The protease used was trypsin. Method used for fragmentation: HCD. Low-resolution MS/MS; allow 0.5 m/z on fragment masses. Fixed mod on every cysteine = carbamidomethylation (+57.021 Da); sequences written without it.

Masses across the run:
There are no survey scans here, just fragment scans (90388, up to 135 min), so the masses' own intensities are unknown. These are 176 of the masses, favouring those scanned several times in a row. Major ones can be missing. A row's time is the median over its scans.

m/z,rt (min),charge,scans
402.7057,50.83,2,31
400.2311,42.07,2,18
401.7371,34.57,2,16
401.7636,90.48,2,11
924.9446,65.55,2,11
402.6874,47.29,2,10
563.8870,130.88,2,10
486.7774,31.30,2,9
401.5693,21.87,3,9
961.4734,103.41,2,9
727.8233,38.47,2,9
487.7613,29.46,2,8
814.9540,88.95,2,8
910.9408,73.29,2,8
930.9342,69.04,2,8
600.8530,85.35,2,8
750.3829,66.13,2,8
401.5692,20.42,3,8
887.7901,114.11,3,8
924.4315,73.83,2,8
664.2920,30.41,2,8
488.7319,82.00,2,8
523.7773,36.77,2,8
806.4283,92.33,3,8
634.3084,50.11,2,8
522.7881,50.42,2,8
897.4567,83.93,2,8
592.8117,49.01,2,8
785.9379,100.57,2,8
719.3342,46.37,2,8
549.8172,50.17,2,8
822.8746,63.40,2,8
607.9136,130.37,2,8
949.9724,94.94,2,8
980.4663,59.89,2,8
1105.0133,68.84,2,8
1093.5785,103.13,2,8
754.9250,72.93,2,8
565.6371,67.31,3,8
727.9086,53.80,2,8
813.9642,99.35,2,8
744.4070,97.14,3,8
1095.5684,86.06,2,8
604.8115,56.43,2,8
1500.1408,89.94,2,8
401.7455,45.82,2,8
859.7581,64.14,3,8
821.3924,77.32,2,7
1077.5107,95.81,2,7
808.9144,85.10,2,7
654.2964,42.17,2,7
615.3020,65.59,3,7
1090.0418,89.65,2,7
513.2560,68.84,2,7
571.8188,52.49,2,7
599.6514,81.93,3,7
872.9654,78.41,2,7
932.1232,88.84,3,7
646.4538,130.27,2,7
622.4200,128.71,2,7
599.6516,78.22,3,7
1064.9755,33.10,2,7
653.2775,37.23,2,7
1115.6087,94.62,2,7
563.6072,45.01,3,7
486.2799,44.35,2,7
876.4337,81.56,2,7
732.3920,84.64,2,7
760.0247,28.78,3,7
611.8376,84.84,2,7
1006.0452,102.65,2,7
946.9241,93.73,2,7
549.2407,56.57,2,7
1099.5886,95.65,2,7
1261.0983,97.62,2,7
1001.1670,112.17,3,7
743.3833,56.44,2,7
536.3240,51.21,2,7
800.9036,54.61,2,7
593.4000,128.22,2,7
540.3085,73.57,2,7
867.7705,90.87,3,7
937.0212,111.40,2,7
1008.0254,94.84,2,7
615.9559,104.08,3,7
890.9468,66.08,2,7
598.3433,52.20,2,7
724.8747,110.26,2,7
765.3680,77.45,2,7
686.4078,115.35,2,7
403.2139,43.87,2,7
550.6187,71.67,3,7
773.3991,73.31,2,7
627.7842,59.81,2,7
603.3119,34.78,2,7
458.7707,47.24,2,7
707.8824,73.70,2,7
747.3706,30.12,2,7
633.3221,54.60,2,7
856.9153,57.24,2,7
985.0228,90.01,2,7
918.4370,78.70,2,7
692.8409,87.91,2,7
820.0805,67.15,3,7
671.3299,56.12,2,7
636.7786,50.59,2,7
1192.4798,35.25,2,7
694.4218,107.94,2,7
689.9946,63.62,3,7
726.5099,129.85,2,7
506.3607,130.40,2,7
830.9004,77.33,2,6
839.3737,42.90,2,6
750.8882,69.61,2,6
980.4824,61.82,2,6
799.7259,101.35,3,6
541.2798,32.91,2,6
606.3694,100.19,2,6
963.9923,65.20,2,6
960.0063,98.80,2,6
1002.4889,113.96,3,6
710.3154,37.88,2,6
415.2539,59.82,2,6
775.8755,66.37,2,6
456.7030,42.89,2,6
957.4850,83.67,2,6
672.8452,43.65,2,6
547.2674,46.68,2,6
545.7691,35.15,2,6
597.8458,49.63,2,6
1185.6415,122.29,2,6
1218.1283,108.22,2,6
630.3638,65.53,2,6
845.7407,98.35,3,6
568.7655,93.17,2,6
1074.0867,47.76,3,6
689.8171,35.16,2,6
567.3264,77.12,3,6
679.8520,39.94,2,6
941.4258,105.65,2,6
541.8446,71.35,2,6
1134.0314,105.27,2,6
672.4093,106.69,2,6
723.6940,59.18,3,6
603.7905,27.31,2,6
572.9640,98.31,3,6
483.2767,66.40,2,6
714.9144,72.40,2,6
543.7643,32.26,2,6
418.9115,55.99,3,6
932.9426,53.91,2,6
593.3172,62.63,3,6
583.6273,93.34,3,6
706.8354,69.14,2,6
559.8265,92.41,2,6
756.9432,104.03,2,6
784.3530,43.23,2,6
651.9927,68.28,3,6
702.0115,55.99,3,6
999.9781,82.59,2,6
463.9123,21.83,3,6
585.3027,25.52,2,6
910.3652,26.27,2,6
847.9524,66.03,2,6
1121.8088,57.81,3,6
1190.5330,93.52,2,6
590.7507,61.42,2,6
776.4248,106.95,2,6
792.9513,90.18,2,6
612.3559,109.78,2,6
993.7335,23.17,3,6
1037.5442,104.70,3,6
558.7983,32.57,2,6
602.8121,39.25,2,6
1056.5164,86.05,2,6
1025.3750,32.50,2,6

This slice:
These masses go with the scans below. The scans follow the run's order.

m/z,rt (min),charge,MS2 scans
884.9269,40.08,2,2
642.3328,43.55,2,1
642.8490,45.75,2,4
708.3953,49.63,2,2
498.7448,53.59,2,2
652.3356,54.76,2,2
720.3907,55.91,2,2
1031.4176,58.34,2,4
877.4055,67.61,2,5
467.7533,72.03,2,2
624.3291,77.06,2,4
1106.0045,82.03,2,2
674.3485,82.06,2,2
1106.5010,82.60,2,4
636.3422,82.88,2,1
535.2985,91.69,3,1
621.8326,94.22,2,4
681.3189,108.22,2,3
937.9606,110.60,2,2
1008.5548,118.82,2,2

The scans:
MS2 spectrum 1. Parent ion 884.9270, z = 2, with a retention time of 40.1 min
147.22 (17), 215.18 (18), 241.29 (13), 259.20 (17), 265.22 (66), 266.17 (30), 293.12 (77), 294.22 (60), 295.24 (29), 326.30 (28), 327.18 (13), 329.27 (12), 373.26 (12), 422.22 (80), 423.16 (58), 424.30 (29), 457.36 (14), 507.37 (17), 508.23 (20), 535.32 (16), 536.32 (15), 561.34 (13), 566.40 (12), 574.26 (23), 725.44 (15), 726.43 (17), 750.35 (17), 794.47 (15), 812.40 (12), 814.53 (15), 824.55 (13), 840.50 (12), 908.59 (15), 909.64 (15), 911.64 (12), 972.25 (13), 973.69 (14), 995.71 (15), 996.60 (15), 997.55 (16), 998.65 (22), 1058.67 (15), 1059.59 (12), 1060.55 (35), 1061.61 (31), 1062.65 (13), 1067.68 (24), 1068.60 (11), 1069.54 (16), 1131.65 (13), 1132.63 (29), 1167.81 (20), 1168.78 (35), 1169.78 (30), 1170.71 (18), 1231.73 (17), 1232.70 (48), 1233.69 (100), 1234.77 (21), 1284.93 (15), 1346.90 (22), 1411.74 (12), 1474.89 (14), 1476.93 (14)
Marked peaks: {"147.22": "y1", "457.36": "a6", "535.32": "y10(2+)", "574.26": "y5", "824.55": "y7", "840.50": "b10-H2O", "911.64": "y8", "998.65": "y9", "1069.54": "y10", "1284.93": "y12", "1476.93": "b16-H2O"}
Assignment: GVGTGLNTASSSYNANQK, 0.90

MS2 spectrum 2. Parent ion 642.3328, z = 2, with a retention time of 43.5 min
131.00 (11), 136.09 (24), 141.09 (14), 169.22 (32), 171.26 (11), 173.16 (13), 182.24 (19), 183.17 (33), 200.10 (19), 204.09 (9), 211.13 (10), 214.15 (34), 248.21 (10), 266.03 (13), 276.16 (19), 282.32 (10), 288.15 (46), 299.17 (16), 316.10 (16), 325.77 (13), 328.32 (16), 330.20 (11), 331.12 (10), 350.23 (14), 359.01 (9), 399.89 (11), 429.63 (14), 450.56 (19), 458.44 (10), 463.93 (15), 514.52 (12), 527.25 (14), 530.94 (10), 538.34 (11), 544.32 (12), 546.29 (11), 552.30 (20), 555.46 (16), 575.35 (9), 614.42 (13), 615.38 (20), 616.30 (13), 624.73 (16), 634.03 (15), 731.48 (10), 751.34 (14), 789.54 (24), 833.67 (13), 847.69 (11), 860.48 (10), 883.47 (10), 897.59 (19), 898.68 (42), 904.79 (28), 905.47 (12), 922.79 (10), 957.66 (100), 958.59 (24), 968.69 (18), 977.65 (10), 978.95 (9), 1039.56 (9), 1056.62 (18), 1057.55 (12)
Marked peaks: {"214.15": "b3", "789.54": "y7", "860.48": "y8", "957.66": "y9", "958.59": "y9 iso1"}
Assignment: GGVIPAATEPTDR, 0.90

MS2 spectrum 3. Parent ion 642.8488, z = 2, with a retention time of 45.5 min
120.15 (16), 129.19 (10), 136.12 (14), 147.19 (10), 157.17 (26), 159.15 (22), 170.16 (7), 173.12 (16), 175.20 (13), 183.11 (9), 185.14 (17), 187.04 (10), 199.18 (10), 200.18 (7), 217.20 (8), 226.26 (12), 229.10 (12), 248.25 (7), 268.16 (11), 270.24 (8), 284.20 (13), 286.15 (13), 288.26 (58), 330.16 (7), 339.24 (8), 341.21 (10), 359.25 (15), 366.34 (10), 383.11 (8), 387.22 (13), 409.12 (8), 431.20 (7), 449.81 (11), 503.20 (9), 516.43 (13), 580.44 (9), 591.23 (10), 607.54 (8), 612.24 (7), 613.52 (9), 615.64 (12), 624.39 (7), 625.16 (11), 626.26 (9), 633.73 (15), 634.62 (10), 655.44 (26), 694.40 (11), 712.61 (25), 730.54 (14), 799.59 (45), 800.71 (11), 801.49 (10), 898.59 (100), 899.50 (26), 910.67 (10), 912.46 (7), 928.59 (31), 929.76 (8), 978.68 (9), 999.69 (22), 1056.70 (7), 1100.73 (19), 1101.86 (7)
Marked peaks: {"157.17": "a2 or y1-H2O", "175.20": "y1", "185.14": "b2", "268.16": "b3-H2O", "270.24": "y2-H2O", "286.15": "b3", "288.26": "y2", "339.24": "b4-H2O", "341.21": "y3-H2O", "359.25": "y3", "607.54": "y12(2+)", "612.24": "b7-H2O", "633.73": "p-H2O(2+)", "655.44": "y6", "712.61": "y7", "799.59": "y8", "800.71": "y8 iso1", "928.59": "y9", "929.76": "y9 iso1", "999.69": "y10", "1100.73": "y11", "1101.86": "y11 iso1"}
Assignment: ALTAESGPQAALR, 0.99

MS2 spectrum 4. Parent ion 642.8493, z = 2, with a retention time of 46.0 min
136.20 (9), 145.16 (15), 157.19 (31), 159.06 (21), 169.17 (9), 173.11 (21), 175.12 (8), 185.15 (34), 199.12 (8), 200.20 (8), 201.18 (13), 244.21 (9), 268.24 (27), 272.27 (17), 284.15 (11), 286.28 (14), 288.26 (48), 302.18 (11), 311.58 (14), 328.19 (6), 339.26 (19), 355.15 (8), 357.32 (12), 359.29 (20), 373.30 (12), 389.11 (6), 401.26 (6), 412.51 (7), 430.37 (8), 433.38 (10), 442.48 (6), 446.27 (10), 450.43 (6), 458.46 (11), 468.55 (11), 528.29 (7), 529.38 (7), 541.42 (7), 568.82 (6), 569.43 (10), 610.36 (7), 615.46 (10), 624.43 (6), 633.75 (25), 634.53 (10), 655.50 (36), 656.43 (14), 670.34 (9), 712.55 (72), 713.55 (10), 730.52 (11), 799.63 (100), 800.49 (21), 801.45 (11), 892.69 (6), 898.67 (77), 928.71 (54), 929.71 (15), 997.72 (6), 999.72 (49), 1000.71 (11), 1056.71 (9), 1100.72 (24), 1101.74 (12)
The same precursor as scan 3. The peaks in common include scan 3's y2, y3, y6, y7, y8, y9, y10 and y11.
Marked peaks: {"157.19": "a2 or y1-H2O", "175.12": "y1", "185.15": "b2", "268.24": "b3-H2O", "286.28": "b3", "288.26": "y2", "328.19": "y6(2+)", "339.26": "b4-H2O", "357.32": "b4", "359.29": "y3", "412.51": "y4-H2O", "430.37": "y4", "458.46": "a5", "468.55": "b5-H2O", "541.42": "y5-NH3", "655.50": "y6", "656.43": "y6 iso1", "712.55": "y7", "713.55": "y7 iso1", "799.63": "y8", "800.49": "y8 iso1", "928.71": "y9", "929.71": "y9 iso1", "997.72": "b11", "999.72": "y10", "1000.71": "y10 iso1", "1100.72": "y11", "1101.74": "y11 iso1"}
Assignment: ALTAESGPQAALR, 0.99

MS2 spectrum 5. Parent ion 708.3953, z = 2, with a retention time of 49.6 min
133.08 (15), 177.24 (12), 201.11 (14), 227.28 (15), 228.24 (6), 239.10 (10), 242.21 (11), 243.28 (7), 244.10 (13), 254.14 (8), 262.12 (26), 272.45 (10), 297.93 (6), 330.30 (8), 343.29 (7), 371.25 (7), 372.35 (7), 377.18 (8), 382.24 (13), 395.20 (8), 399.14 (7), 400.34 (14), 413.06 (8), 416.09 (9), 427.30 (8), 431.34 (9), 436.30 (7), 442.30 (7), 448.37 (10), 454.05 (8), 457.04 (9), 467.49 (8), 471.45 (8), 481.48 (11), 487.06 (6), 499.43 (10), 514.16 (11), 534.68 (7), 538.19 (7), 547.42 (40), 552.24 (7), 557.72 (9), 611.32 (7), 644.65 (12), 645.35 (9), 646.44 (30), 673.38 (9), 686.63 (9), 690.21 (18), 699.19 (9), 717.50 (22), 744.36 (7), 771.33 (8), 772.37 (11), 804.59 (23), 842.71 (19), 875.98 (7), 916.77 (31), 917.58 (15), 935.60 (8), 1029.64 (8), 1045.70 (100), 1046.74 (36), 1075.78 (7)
Marked peaks: no assignments
Assignment: no reliable match

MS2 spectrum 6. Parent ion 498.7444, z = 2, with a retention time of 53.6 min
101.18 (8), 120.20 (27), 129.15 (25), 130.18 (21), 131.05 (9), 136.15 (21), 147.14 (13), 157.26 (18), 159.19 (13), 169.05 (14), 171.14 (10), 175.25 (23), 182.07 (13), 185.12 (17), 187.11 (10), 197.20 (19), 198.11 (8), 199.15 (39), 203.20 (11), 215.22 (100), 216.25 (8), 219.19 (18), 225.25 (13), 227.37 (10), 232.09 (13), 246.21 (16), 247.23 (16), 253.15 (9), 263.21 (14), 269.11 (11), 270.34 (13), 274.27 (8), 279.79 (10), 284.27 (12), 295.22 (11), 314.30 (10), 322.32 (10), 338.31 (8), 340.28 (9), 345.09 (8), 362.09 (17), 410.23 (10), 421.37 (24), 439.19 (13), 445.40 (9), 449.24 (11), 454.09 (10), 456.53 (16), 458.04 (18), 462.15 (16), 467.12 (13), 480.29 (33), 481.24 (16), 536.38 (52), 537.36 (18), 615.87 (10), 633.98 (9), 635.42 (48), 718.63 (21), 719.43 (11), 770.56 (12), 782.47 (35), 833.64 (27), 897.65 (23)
Marked peaks: {"120.20": "imm. F", "175.25": "y1", "187.11": "a2", "197.20": "b2-H2O", "215.22": "b2", "322.32": "y2", "362.09": "b3", "421.37": "y3", "536.38": "y4", "537.36": "y4 iso1", "635.42": "y5", "782.47": "y6", "897.65": "y7"}
Assignment: VDM[+15.9949]VDVFR, 0.99

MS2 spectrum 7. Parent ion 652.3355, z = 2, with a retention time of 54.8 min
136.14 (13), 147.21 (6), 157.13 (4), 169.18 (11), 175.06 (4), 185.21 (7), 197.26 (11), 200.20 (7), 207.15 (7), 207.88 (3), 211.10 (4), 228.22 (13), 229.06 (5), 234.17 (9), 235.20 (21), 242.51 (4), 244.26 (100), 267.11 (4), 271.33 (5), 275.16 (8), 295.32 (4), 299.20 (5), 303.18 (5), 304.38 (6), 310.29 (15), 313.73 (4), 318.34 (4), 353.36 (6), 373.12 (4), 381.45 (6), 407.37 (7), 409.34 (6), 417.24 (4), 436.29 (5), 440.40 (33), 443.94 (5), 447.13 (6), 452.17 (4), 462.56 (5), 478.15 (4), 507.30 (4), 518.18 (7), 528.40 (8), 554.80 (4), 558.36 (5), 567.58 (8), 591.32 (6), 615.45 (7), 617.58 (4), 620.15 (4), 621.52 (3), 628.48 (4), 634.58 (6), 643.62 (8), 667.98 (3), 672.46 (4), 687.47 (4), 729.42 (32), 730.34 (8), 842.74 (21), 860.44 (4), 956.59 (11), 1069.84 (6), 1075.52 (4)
Marked peaks: {"147.21": "y1", "207.15": "a2", "235.20": "b2", "244.26": "y2-H2O", "558.36": "b5-NH3", "729.42": "y8", "730.34": "y8 iso1", "842.74": "y9", "956.59": "y10"}
Assignment: YALNIGGPAGQDK, 0.99

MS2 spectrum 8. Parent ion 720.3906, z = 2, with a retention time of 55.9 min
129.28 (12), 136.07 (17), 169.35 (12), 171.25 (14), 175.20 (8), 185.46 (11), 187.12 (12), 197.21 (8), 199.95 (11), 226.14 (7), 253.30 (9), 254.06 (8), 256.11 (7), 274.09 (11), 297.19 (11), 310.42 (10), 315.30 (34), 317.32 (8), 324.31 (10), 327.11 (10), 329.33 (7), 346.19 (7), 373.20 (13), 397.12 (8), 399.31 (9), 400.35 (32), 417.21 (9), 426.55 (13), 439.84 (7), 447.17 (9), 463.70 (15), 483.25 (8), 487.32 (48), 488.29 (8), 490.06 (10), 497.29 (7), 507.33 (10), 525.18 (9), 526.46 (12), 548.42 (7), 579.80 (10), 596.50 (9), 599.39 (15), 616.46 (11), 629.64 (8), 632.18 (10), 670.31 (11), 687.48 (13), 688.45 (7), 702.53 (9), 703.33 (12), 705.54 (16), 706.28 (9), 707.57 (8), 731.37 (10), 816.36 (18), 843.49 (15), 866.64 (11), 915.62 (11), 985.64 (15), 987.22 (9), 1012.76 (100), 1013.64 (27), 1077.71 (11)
Marked peaks: {"297.19": "b3-H2O", "315.30": "b3", "373.20": "y3-NH3", "400.35": "a4", "487.32": "y4", "488.29": "y4 iso1", "497.29": "a5", "507.33": "b5-H2O", "525.18": "b5", "599.39": "y5-NH3", "616.46": "y5", "707.57": "b7-H2O", "816.36": "y7", "915.62": "y8", "1012.76": "y9", "1013.64": "y9 iso1"}
Assignment: LSNLPVTVEPNEK, 0.99

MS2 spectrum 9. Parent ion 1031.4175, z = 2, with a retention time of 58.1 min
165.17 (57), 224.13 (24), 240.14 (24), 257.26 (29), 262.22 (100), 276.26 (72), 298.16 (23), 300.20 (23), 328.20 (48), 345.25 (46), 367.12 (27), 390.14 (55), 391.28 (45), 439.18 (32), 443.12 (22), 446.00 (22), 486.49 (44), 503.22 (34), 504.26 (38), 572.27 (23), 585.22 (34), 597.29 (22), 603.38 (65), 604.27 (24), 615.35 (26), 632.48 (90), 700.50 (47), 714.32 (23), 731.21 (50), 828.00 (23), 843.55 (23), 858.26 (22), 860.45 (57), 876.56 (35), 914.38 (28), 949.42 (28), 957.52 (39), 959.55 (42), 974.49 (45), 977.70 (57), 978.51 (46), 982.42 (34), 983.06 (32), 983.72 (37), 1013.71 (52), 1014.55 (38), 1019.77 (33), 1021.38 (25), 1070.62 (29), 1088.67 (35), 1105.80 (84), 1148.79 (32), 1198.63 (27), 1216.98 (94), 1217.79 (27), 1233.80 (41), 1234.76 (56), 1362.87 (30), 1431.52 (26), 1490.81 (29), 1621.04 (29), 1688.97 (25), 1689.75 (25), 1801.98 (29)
Marked peaks: {"262.22": "y2", "276.26": "b2", "345.25": "b3-H3PO4", "390.14": "y3", "443.12": "b3", "503.22": "y4", "572.27": "b4", "603.38": "b5-H3PO4", "604.27": "b5-H3PO4 iso1", "615.35": "y5-NH3", "632.48": "y5", "876.56": "y7", "957.52": "b7", "977.70": "y8", "982.42": "p-H3PO4(2+)", "1088.67": "b9-H3PO4", "1105.80": "y9", "1233.80": "y10", "1490.81": "y12", "1688.97": "y14-H3PO4"}
Assignment: FQS[+79.9663]EEQQQTEDELQDK, 0.99

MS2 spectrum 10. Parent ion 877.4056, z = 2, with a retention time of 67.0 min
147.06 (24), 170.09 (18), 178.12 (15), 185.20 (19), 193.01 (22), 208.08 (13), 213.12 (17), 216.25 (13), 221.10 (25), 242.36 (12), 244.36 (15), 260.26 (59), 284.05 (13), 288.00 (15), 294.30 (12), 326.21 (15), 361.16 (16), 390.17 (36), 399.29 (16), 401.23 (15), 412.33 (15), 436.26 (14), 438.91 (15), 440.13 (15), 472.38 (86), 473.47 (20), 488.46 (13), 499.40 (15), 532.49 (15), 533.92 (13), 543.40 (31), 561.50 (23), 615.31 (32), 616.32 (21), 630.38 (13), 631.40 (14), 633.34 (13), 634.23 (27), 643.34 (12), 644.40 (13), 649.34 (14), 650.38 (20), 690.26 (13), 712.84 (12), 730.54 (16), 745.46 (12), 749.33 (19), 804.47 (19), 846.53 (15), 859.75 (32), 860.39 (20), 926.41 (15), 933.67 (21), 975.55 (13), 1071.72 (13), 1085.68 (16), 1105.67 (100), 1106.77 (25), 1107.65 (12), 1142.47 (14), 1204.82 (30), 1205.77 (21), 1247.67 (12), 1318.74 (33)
Marked peaks: {"147.06": "y1", "193.01": "a2", "221.10": "b2", "242.36": "y2-H2O", "260.26": "y2", "436.26": "b4", "472.38": "y4", "473.47": "y4 iso1", "543.40": "y5", "631.40": "b6-H2O", "649.34": "b6", "690.26": "y6", "730.54": "y7-NH3", "804.47": "y8", "933.67": "y9", "1105.67": "y11", "1106.77": "y11 iso1", "1204.82": "y12", "1205.77": "y12 iso1", "1318.74": "y13"}
Assignment: GYNTNVGDEGGFAPDLK, 0.99

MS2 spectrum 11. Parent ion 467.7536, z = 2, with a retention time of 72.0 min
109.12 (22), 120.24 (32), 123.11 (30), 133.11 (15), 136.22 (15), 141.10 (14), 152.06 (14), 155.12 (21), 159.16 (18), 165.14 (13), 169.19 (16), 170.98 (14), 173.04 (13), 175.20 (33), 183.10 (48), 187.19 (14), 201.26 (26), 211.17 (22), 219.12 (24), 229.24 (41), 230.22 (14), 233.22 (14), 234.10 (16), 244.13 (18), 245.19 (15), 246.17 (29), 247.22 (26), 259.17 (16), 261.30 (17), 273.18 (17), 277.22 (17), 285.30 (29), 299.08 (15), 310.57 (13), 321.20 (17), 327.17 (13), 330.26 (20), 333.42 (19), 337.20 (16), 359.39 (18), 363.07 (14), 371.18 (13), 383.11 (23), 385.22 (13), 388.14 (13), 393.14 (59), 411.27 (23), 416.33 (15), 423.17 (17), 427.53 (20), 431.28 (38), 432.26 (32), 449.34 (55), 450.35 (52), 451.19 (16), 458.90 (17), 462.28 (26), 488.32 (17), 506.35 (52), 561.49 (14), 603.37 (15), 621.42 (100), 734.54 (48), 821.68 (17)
Marked peaks: {"120.24": "imm. F", "175.20": "y1", "183.10": "b2-H2O", "201.26": "b2", "229.24": "y2-NH3", "246.17": "y2", "393.14": "y3", "411.27": "b4-H2O", "458.90": "p-H2O(2+)", "506.35": "y4", "603.37": "y5-H2O", "621.42": "y5", "734.54": "y6"}
Assignment: EALDLFAR, 0.99

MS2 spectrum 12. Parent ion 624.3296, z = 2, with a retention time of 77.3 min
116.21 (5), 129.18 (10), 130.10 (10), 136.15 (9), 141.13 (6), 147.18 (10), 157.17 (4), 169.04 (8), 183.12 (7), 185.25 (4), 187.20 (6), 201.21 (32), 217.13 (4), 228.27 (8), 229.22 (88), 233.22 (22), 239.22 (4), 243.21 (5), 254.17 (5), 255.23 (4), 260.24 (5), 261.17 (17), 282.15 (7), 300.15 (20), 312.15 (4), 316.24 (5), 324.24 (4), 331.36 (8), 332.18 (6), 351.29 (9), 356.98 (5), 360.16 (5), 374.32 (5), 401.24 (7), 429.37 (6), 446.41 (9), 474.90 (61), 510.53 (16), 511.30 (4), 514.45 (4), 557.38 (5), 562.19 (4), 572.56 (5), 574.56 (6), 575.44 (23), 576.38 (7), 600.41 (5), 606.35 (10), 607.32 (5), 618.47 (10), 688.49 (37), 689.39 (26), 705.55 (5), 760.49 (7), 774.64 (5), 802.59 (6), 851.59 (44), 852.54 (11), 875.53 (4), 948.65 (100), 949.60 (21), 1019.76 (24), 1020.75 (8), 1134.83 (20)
Marked peaks: {"129.18": "y1-H2O", "136.15": "imm. Y", "147.18": "y1", "201.21": "a2", "229.22": "b2", "243.21": "y2-NH3", "260.24": "y2", "300.15": "b3", "331.36": "y3", "429.37": "y4-NH3", "446.41": "y4", "474.90": "y8(2+)", "510.53": "y9(2+)", "557.38": "y5-H2O", "575.44": "y5", "576.38": "y5 iso1", "688.49": "y6", "802.59": "b7", "851.59": "y7", "852.54": "y7 iso1", "948.65": "y8", "949.60": "y8 iso1", "1019.76": "y9", "1020.75": "y9 iso1", "1134.83": "y10"}
Assignment: LDAPYLEDAIK, 0.99

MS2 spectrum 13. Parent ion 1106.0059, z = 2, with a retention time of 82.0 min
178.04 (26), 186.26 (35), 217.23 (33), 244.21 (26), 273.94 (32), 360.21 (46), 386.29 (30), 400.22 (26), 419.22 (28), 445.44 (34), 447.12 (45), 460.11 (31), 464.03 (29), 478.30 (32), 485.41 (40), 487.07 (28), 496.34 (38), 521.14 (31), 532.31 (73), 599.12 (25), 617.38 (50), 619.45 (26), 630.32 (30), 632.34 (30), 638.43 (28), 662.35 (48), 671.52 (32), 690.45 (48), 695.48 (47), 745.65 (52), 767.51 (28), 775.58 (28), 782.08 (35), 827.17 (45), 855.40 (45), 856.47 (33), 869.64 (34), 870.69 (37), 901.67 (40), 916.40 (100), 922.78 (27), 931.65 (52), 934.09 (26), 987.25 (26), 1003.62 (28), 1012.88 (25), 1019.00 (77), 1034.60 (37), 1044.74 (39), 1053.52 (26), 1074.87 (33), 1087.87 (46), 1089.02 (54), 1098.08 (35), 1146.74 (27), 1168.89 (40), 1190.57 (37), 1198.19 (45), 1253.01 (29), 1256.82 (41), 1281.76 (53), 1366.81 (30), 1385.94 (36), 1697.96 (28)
Marked peaks: {"244.21": "y2 or b2", "478.30": "y4", "487.07": "b4-NH3", "619.45": "y6-NH3", "632.34": "b5", "931.65": "b8"}
Assignment: QDFLQQNGFDPVDASASM[+15.9949]PK, 0.60 or anything else, 0.40

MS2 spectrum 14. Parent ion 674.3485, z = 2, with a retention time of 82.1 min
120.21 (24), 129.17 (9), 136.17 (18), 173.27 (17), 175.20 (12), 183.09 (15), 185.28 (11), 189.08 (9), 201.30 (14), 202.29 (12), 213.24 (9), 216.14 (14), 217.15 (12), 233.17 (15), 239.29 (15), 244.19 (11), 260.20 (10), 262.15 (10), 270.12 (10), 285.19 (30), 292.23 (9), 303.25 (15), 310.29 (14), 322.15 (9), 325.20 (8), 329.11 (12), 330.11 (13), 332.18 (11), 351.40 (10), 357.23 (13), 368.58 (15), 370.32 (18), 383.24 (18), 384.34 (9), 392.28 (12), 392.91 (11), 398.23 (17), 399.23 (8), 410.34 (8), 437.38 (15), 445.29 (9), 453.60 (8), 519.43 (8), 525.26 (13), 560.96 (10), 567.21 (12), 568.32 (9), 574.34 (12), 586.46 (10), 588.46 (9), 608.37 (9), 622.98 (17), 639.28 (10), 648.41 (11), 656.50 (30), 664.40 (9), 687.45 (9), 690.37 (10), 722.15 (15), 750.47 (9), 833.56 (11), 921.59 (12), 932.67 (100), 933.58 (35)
Marked peaks: {"120.21": "imm. F", "175.20": "y1", "216.14": "b3", "285.19": "b4-H2O", "303.25": "b4", "398.23": "b5-H2O", "437.38": "y3", "608.37": "b7-H2O", "932.67": "y8", "933.58": "y8 iso1"}
Assignment: TGGSIPIVADFDR, 0.99

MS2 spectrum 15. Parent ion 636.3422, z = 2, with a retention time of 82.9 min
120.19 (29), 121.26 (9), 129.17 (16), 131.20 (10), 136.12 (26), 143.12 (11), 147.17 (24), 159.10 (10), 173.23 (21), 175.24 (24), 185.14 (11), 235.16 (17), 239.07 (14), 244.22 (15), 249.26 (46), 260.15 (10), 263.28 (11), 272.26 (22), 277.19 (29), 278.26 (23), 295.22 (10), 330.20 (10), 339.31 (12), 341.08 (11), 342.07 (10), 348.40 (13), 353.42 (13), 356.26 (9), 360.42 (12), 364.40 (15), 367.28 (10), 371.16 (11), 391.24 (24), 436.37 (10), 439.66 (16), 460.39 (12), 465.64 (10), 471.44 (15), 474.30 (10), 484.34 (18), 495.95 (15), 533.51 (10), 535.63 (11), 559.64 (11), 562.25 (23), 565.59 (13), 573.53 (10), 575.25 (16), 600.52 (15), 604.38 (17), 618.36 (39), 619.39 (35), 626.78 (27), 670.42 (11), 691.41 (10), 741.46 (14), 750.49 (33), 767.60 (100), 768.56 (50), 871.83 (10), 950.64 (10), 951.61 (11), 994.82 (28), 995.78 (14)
Marked peaks: no assignments
Assignment: no reliable match

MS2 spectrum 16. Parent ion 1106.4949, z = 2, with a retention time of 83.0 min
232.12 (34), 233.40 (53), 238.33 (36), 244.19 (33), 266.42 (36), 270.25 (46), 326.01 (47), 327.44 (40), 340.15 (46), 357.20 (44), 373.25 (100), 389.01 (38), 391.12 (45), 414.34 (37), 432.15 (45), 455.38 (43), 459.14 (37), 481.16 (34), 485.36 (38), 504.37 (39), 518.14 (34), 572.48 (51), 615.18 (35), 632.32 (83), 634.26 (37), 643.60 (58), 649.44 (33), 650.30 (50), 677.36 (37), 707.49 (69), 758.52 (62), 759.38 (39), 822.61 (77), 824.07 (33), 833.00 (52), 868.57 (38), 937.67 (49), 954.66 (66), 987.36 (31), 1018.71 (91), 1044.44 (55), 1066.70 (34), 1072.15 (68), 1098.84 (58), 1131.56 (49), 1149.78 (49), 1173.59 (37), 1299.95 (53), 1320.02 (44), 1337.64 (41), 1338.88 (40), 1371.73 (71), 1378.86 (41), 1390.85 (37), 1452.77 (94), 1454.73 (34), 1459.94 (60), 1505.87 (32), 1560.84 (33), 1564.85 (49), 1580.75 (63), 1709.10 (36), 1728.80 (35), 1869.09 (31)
Marked peaks: {"244.19": "y2 or b2", "373.25": "b3-H2O or y3-H2O", "391.12": "b3 or y3", "504.37": "b4", "632.32": "b5", "707.49": "y7", "822.61": "y8", "1018.71": "y10", "1337.64": "y13", "1390.85": "b12", "1452.77": "y14", "1505.87": "b13", "1580.75": "y15", "1709.10": "y16"}
Assignment: QDFLQQN[+0.9840]GFDPVDASASM[+15.9949]PK, 0.70 or anything else, 0.30

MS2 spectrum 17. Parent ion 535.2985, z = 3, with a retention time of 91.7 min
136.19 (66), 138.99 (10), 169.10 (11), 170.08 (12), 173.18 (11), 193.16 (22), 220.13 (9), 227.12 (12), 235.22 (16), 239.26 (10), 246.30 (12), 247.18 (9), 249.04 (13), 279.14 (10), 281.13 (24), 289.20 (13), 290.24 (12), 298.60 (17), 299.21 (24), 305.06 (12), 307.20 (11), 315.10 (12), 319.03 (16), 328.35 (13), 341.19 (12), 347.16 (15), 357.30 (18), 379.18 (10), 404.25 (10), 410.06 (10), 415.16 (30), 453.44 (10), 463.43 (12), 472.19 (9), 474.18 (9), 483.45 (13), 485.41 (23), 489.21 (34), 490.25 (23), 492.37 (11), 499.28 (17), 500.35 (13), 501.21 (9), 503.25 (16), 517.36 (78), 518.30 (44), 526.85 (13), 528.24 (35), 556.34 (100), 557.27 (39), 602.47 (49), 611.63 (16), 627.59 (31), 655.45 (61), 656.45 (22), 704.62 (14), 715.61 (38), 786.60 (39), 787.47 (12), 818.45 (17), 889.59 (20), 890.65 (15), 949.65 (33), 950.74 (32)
Marked peaks: {"136.19": "imm. Y", "239.26": "b2-NH3", "246.30": "y2", "328.35": "b6(2+)", "357.30": "y3-H2O", "410.06": "b7(2+)", "485.41": "b4", "489.21": "y4", "556.34": "b5", "557.27": "b5 iso1", "602.47": "y5", "655.45": "b6", "656.45": "b6 iso1", "715.61": "y6", "786.60": "y7", "787.47": "y7 iso1", "818.45": "b7", "889.59": "b8", "890.65": "b8 iso1", "949.65": "y8"}
Assignment: RVDNAVYALINEVK, 0.99

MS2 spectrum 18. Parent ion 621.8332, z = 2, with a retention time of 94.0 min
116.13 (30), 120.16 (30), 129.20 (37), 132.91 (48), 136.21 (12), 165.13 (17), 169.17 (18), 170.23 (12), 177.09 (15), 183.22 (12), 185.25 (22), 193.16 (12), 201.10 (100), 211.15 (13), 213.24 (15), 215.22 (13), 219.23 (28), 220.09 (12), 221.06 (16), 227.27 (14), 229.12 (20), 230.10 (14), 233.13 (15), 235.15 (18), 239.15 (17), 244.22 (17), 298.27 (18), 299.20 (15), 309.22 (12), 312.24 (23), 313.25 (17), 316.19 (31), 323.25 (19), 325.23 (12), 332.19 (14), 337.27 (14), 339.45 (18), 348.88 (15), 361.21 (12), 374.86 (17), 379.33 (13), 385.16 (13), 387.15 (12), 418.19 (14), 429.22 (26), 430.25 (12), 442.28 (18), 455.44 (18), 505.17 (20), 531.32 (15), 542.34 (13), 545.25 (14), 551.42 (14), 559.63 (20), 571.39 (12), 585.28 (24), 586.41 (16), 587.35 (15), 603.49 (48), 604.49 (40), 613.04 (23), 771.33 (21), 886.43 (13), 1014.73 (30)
Marked peaks: {"116.13": "y1", "201.10": "a2", "211.15": "b2-H2O", "227.27": "y2-NH3", "229.12": "b2", "244.22": "y2", "298.27": "b3-H2O", "316.19": "b3", "387.15": "b4", "571.39": "b6", "613.04": "p-H2O(2+)", "886.43": "b9", "1014.73": "y10"}
Assignment: DISAAIDEALKP, 0.99

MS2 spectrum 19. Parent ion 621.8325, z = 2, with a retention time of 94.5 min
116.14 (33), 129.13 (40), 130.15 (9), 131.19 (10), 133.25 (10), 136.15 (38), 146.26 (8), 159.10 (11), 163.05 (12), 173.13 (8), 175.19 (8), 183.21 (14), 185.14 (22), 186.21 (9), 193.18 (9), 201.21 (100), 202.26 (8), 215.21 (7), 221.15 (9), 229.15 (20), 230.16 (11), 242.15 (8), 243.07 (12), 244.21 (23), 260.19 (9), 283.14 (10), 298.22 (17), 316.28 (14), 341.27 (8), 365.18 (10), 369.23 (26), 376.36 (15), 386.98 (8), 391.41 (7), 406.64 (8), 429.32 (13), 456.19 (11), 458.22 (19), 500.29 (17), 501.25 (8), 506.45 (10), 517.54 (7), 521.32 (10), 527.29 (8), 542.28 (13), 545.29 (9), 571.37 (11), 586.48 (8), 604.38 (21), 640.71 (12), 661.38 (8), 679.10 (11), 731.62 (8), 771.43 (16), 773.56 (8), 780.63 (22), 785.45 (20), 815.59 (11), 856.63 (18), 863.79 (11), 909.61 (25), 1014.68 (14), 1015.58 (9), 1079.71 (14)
Same precursor as scan 18. Recurring here: scan 18's b2, b3, b6, y1, y2 and y10.
Marked peaks: {"116.14": "y1", "201.21": "a2", "229.15": "b2", "244.21": "y2", "298.22": "b3-H2O", "316.28": "b3", "369.23": "b4-H2O", "458.22": "b5", "571.37": "b6", "785.45": "y7", "856.63": "y8", "1014.68": "y10", "1015.58": "y10 iso1"}
Assignment: DISAAIDEALKP, 0.99

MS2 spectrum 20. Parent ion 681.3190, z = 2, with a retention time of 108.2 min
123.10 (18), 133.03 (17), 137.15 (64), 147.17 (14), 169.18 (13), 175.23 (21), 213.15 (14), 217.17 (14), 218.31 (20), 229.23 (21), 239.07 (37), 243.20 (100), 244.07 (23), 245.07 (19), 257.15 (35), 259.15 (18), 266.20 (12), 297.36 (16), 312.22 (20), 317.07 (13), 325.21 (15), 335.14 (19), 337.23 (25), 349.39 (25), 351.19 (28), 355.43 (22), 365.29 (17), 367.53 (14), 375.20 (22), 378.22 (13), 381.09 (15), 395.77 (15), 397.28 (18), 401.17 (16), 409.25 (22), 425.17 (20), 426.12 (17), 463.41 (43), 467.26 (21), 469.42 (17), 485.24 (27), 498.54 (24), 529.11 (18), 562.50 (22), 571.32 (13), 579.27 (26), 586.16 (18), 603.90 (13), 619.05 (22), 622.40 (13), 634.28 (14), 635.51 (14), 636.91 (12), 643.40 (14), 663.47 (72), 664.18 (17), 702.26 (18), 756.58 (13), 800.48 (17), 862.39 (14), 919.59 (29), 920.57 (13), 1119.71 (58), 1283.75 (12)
Marked peaks: no assignments
Assignment: no peptide assigned

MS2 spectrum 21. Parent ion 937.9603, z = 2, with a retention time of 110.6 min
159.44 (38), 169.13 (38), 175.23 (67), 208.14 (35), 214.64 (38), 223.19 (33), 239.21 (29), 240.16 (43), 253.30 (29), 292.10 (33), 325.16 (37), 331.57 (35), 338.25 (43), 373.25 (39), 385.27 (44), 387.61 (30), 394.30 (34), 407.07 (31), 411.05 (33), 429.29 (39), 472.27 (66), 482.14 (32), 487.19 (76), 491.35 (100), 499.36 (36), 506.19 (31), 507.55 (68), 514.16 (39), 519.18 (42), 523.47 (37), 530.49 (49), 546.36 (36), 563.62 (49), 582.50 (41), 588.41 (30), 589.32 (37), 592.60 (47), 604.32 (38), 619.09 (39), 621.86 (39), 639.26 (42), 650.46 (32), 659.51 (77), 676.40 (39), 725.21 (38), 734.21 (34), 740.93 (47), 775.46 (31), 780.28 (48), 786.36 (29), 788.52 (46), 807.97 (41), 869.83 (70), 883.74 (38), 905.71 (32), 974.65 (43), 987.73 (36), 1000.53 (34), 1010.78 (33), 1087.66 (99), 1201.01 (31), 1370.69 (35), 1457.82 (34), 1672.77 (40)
Marked peaks: {"175.23": "y1", "659.51": "y6", "788.52": "y7", "974.65": "y8", "1087.66": "y9"}
Assignment: DDESDLILWESNAIVR, 0.90

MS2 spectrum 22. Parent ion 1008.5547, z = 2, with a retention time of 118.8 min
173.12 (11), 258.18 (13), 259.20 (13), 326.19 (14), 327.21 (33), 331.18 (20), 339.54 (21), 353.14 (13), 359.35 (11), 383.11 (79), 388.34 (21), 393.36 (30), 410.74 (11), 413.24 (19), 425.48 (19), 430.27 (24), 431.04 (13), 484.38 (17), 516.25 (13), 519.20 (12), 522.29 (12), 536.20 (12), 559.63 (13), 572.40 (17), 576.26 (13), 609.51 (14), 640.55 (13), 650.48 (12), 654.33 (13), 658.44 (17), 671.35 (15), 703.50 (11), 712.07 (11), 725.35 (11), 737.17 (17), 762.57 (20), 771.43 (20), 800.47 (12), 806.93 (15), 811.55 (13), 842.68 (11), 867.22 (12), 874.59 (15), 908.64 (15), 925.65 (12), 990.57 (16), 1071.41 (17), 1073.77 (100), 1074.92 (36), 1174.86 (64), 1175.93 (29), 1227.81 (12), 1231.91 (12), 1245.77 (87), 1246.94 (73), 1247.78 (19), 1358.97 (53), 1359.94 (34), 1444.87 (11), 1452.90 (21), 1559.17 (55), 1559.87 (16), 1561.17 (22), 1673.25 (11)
Marked peaks: {"258.18": "b3", "327.21": "b4-H2O", "640.55": "b7-H2O", "658.44": "b7", "762.57": "y6", "771.43": "b8", "842.68": "b9", "925.65": "b10-H2O", "1073.77": "y9", "1074.92": "y9 iso1", "1174.86": "y10", "1175.93": "y10 iso1", "1227.81": "y11-H2O", "1245.77": "y11", "1246.94": "y11 iso1", "1358.97": "y12", "1359.94": "y12 iso1", "1559.17": "y14"}
Assignment: AVSSLAEIATPVDIVEVFR, 0.90

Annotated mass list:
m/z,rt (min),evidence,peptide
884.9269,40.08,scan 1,GVGTGLNTASSSYNANQK
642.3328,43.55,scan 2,GGVIPAATEPTDR
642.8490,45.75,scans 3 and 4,ALTAESGPQAALR
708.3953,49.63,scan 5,not assigned
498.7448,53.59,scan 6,VDM[+15.9949]VDVFR
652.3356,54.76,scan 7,YALNIGGPAGQDK
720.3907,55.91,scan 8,LSNLPVTVEPNEK
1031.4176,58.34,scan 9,FQS[+79.9663]EEQQQTEDELQDK
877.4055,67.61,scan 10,GYNTNVGDEGGFAPDLK
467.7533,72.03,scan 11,EALDLFAR
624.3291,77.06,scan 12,LDAPYLEDAIK
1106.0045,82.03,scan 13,QDFLQQNGFDPVDASASM[+15.9949]PK (uncertain)
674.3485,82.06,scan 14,TGGSIPIVADFDR
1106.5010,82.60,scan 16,QDFLQQN[+0.9840]GFDPVDASASM[+15.9949]PK (uncertain)
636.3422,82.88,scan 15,not assigned
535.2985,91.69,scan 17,RVDNAVYALINEVK
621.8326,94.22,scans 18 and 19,DISAAIDEALKP
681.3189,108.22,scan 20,not assigned
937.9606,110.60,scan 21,DDESDLILWESNAIVR
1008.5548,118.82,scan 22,AVSSLAEIATPVDIVEVFR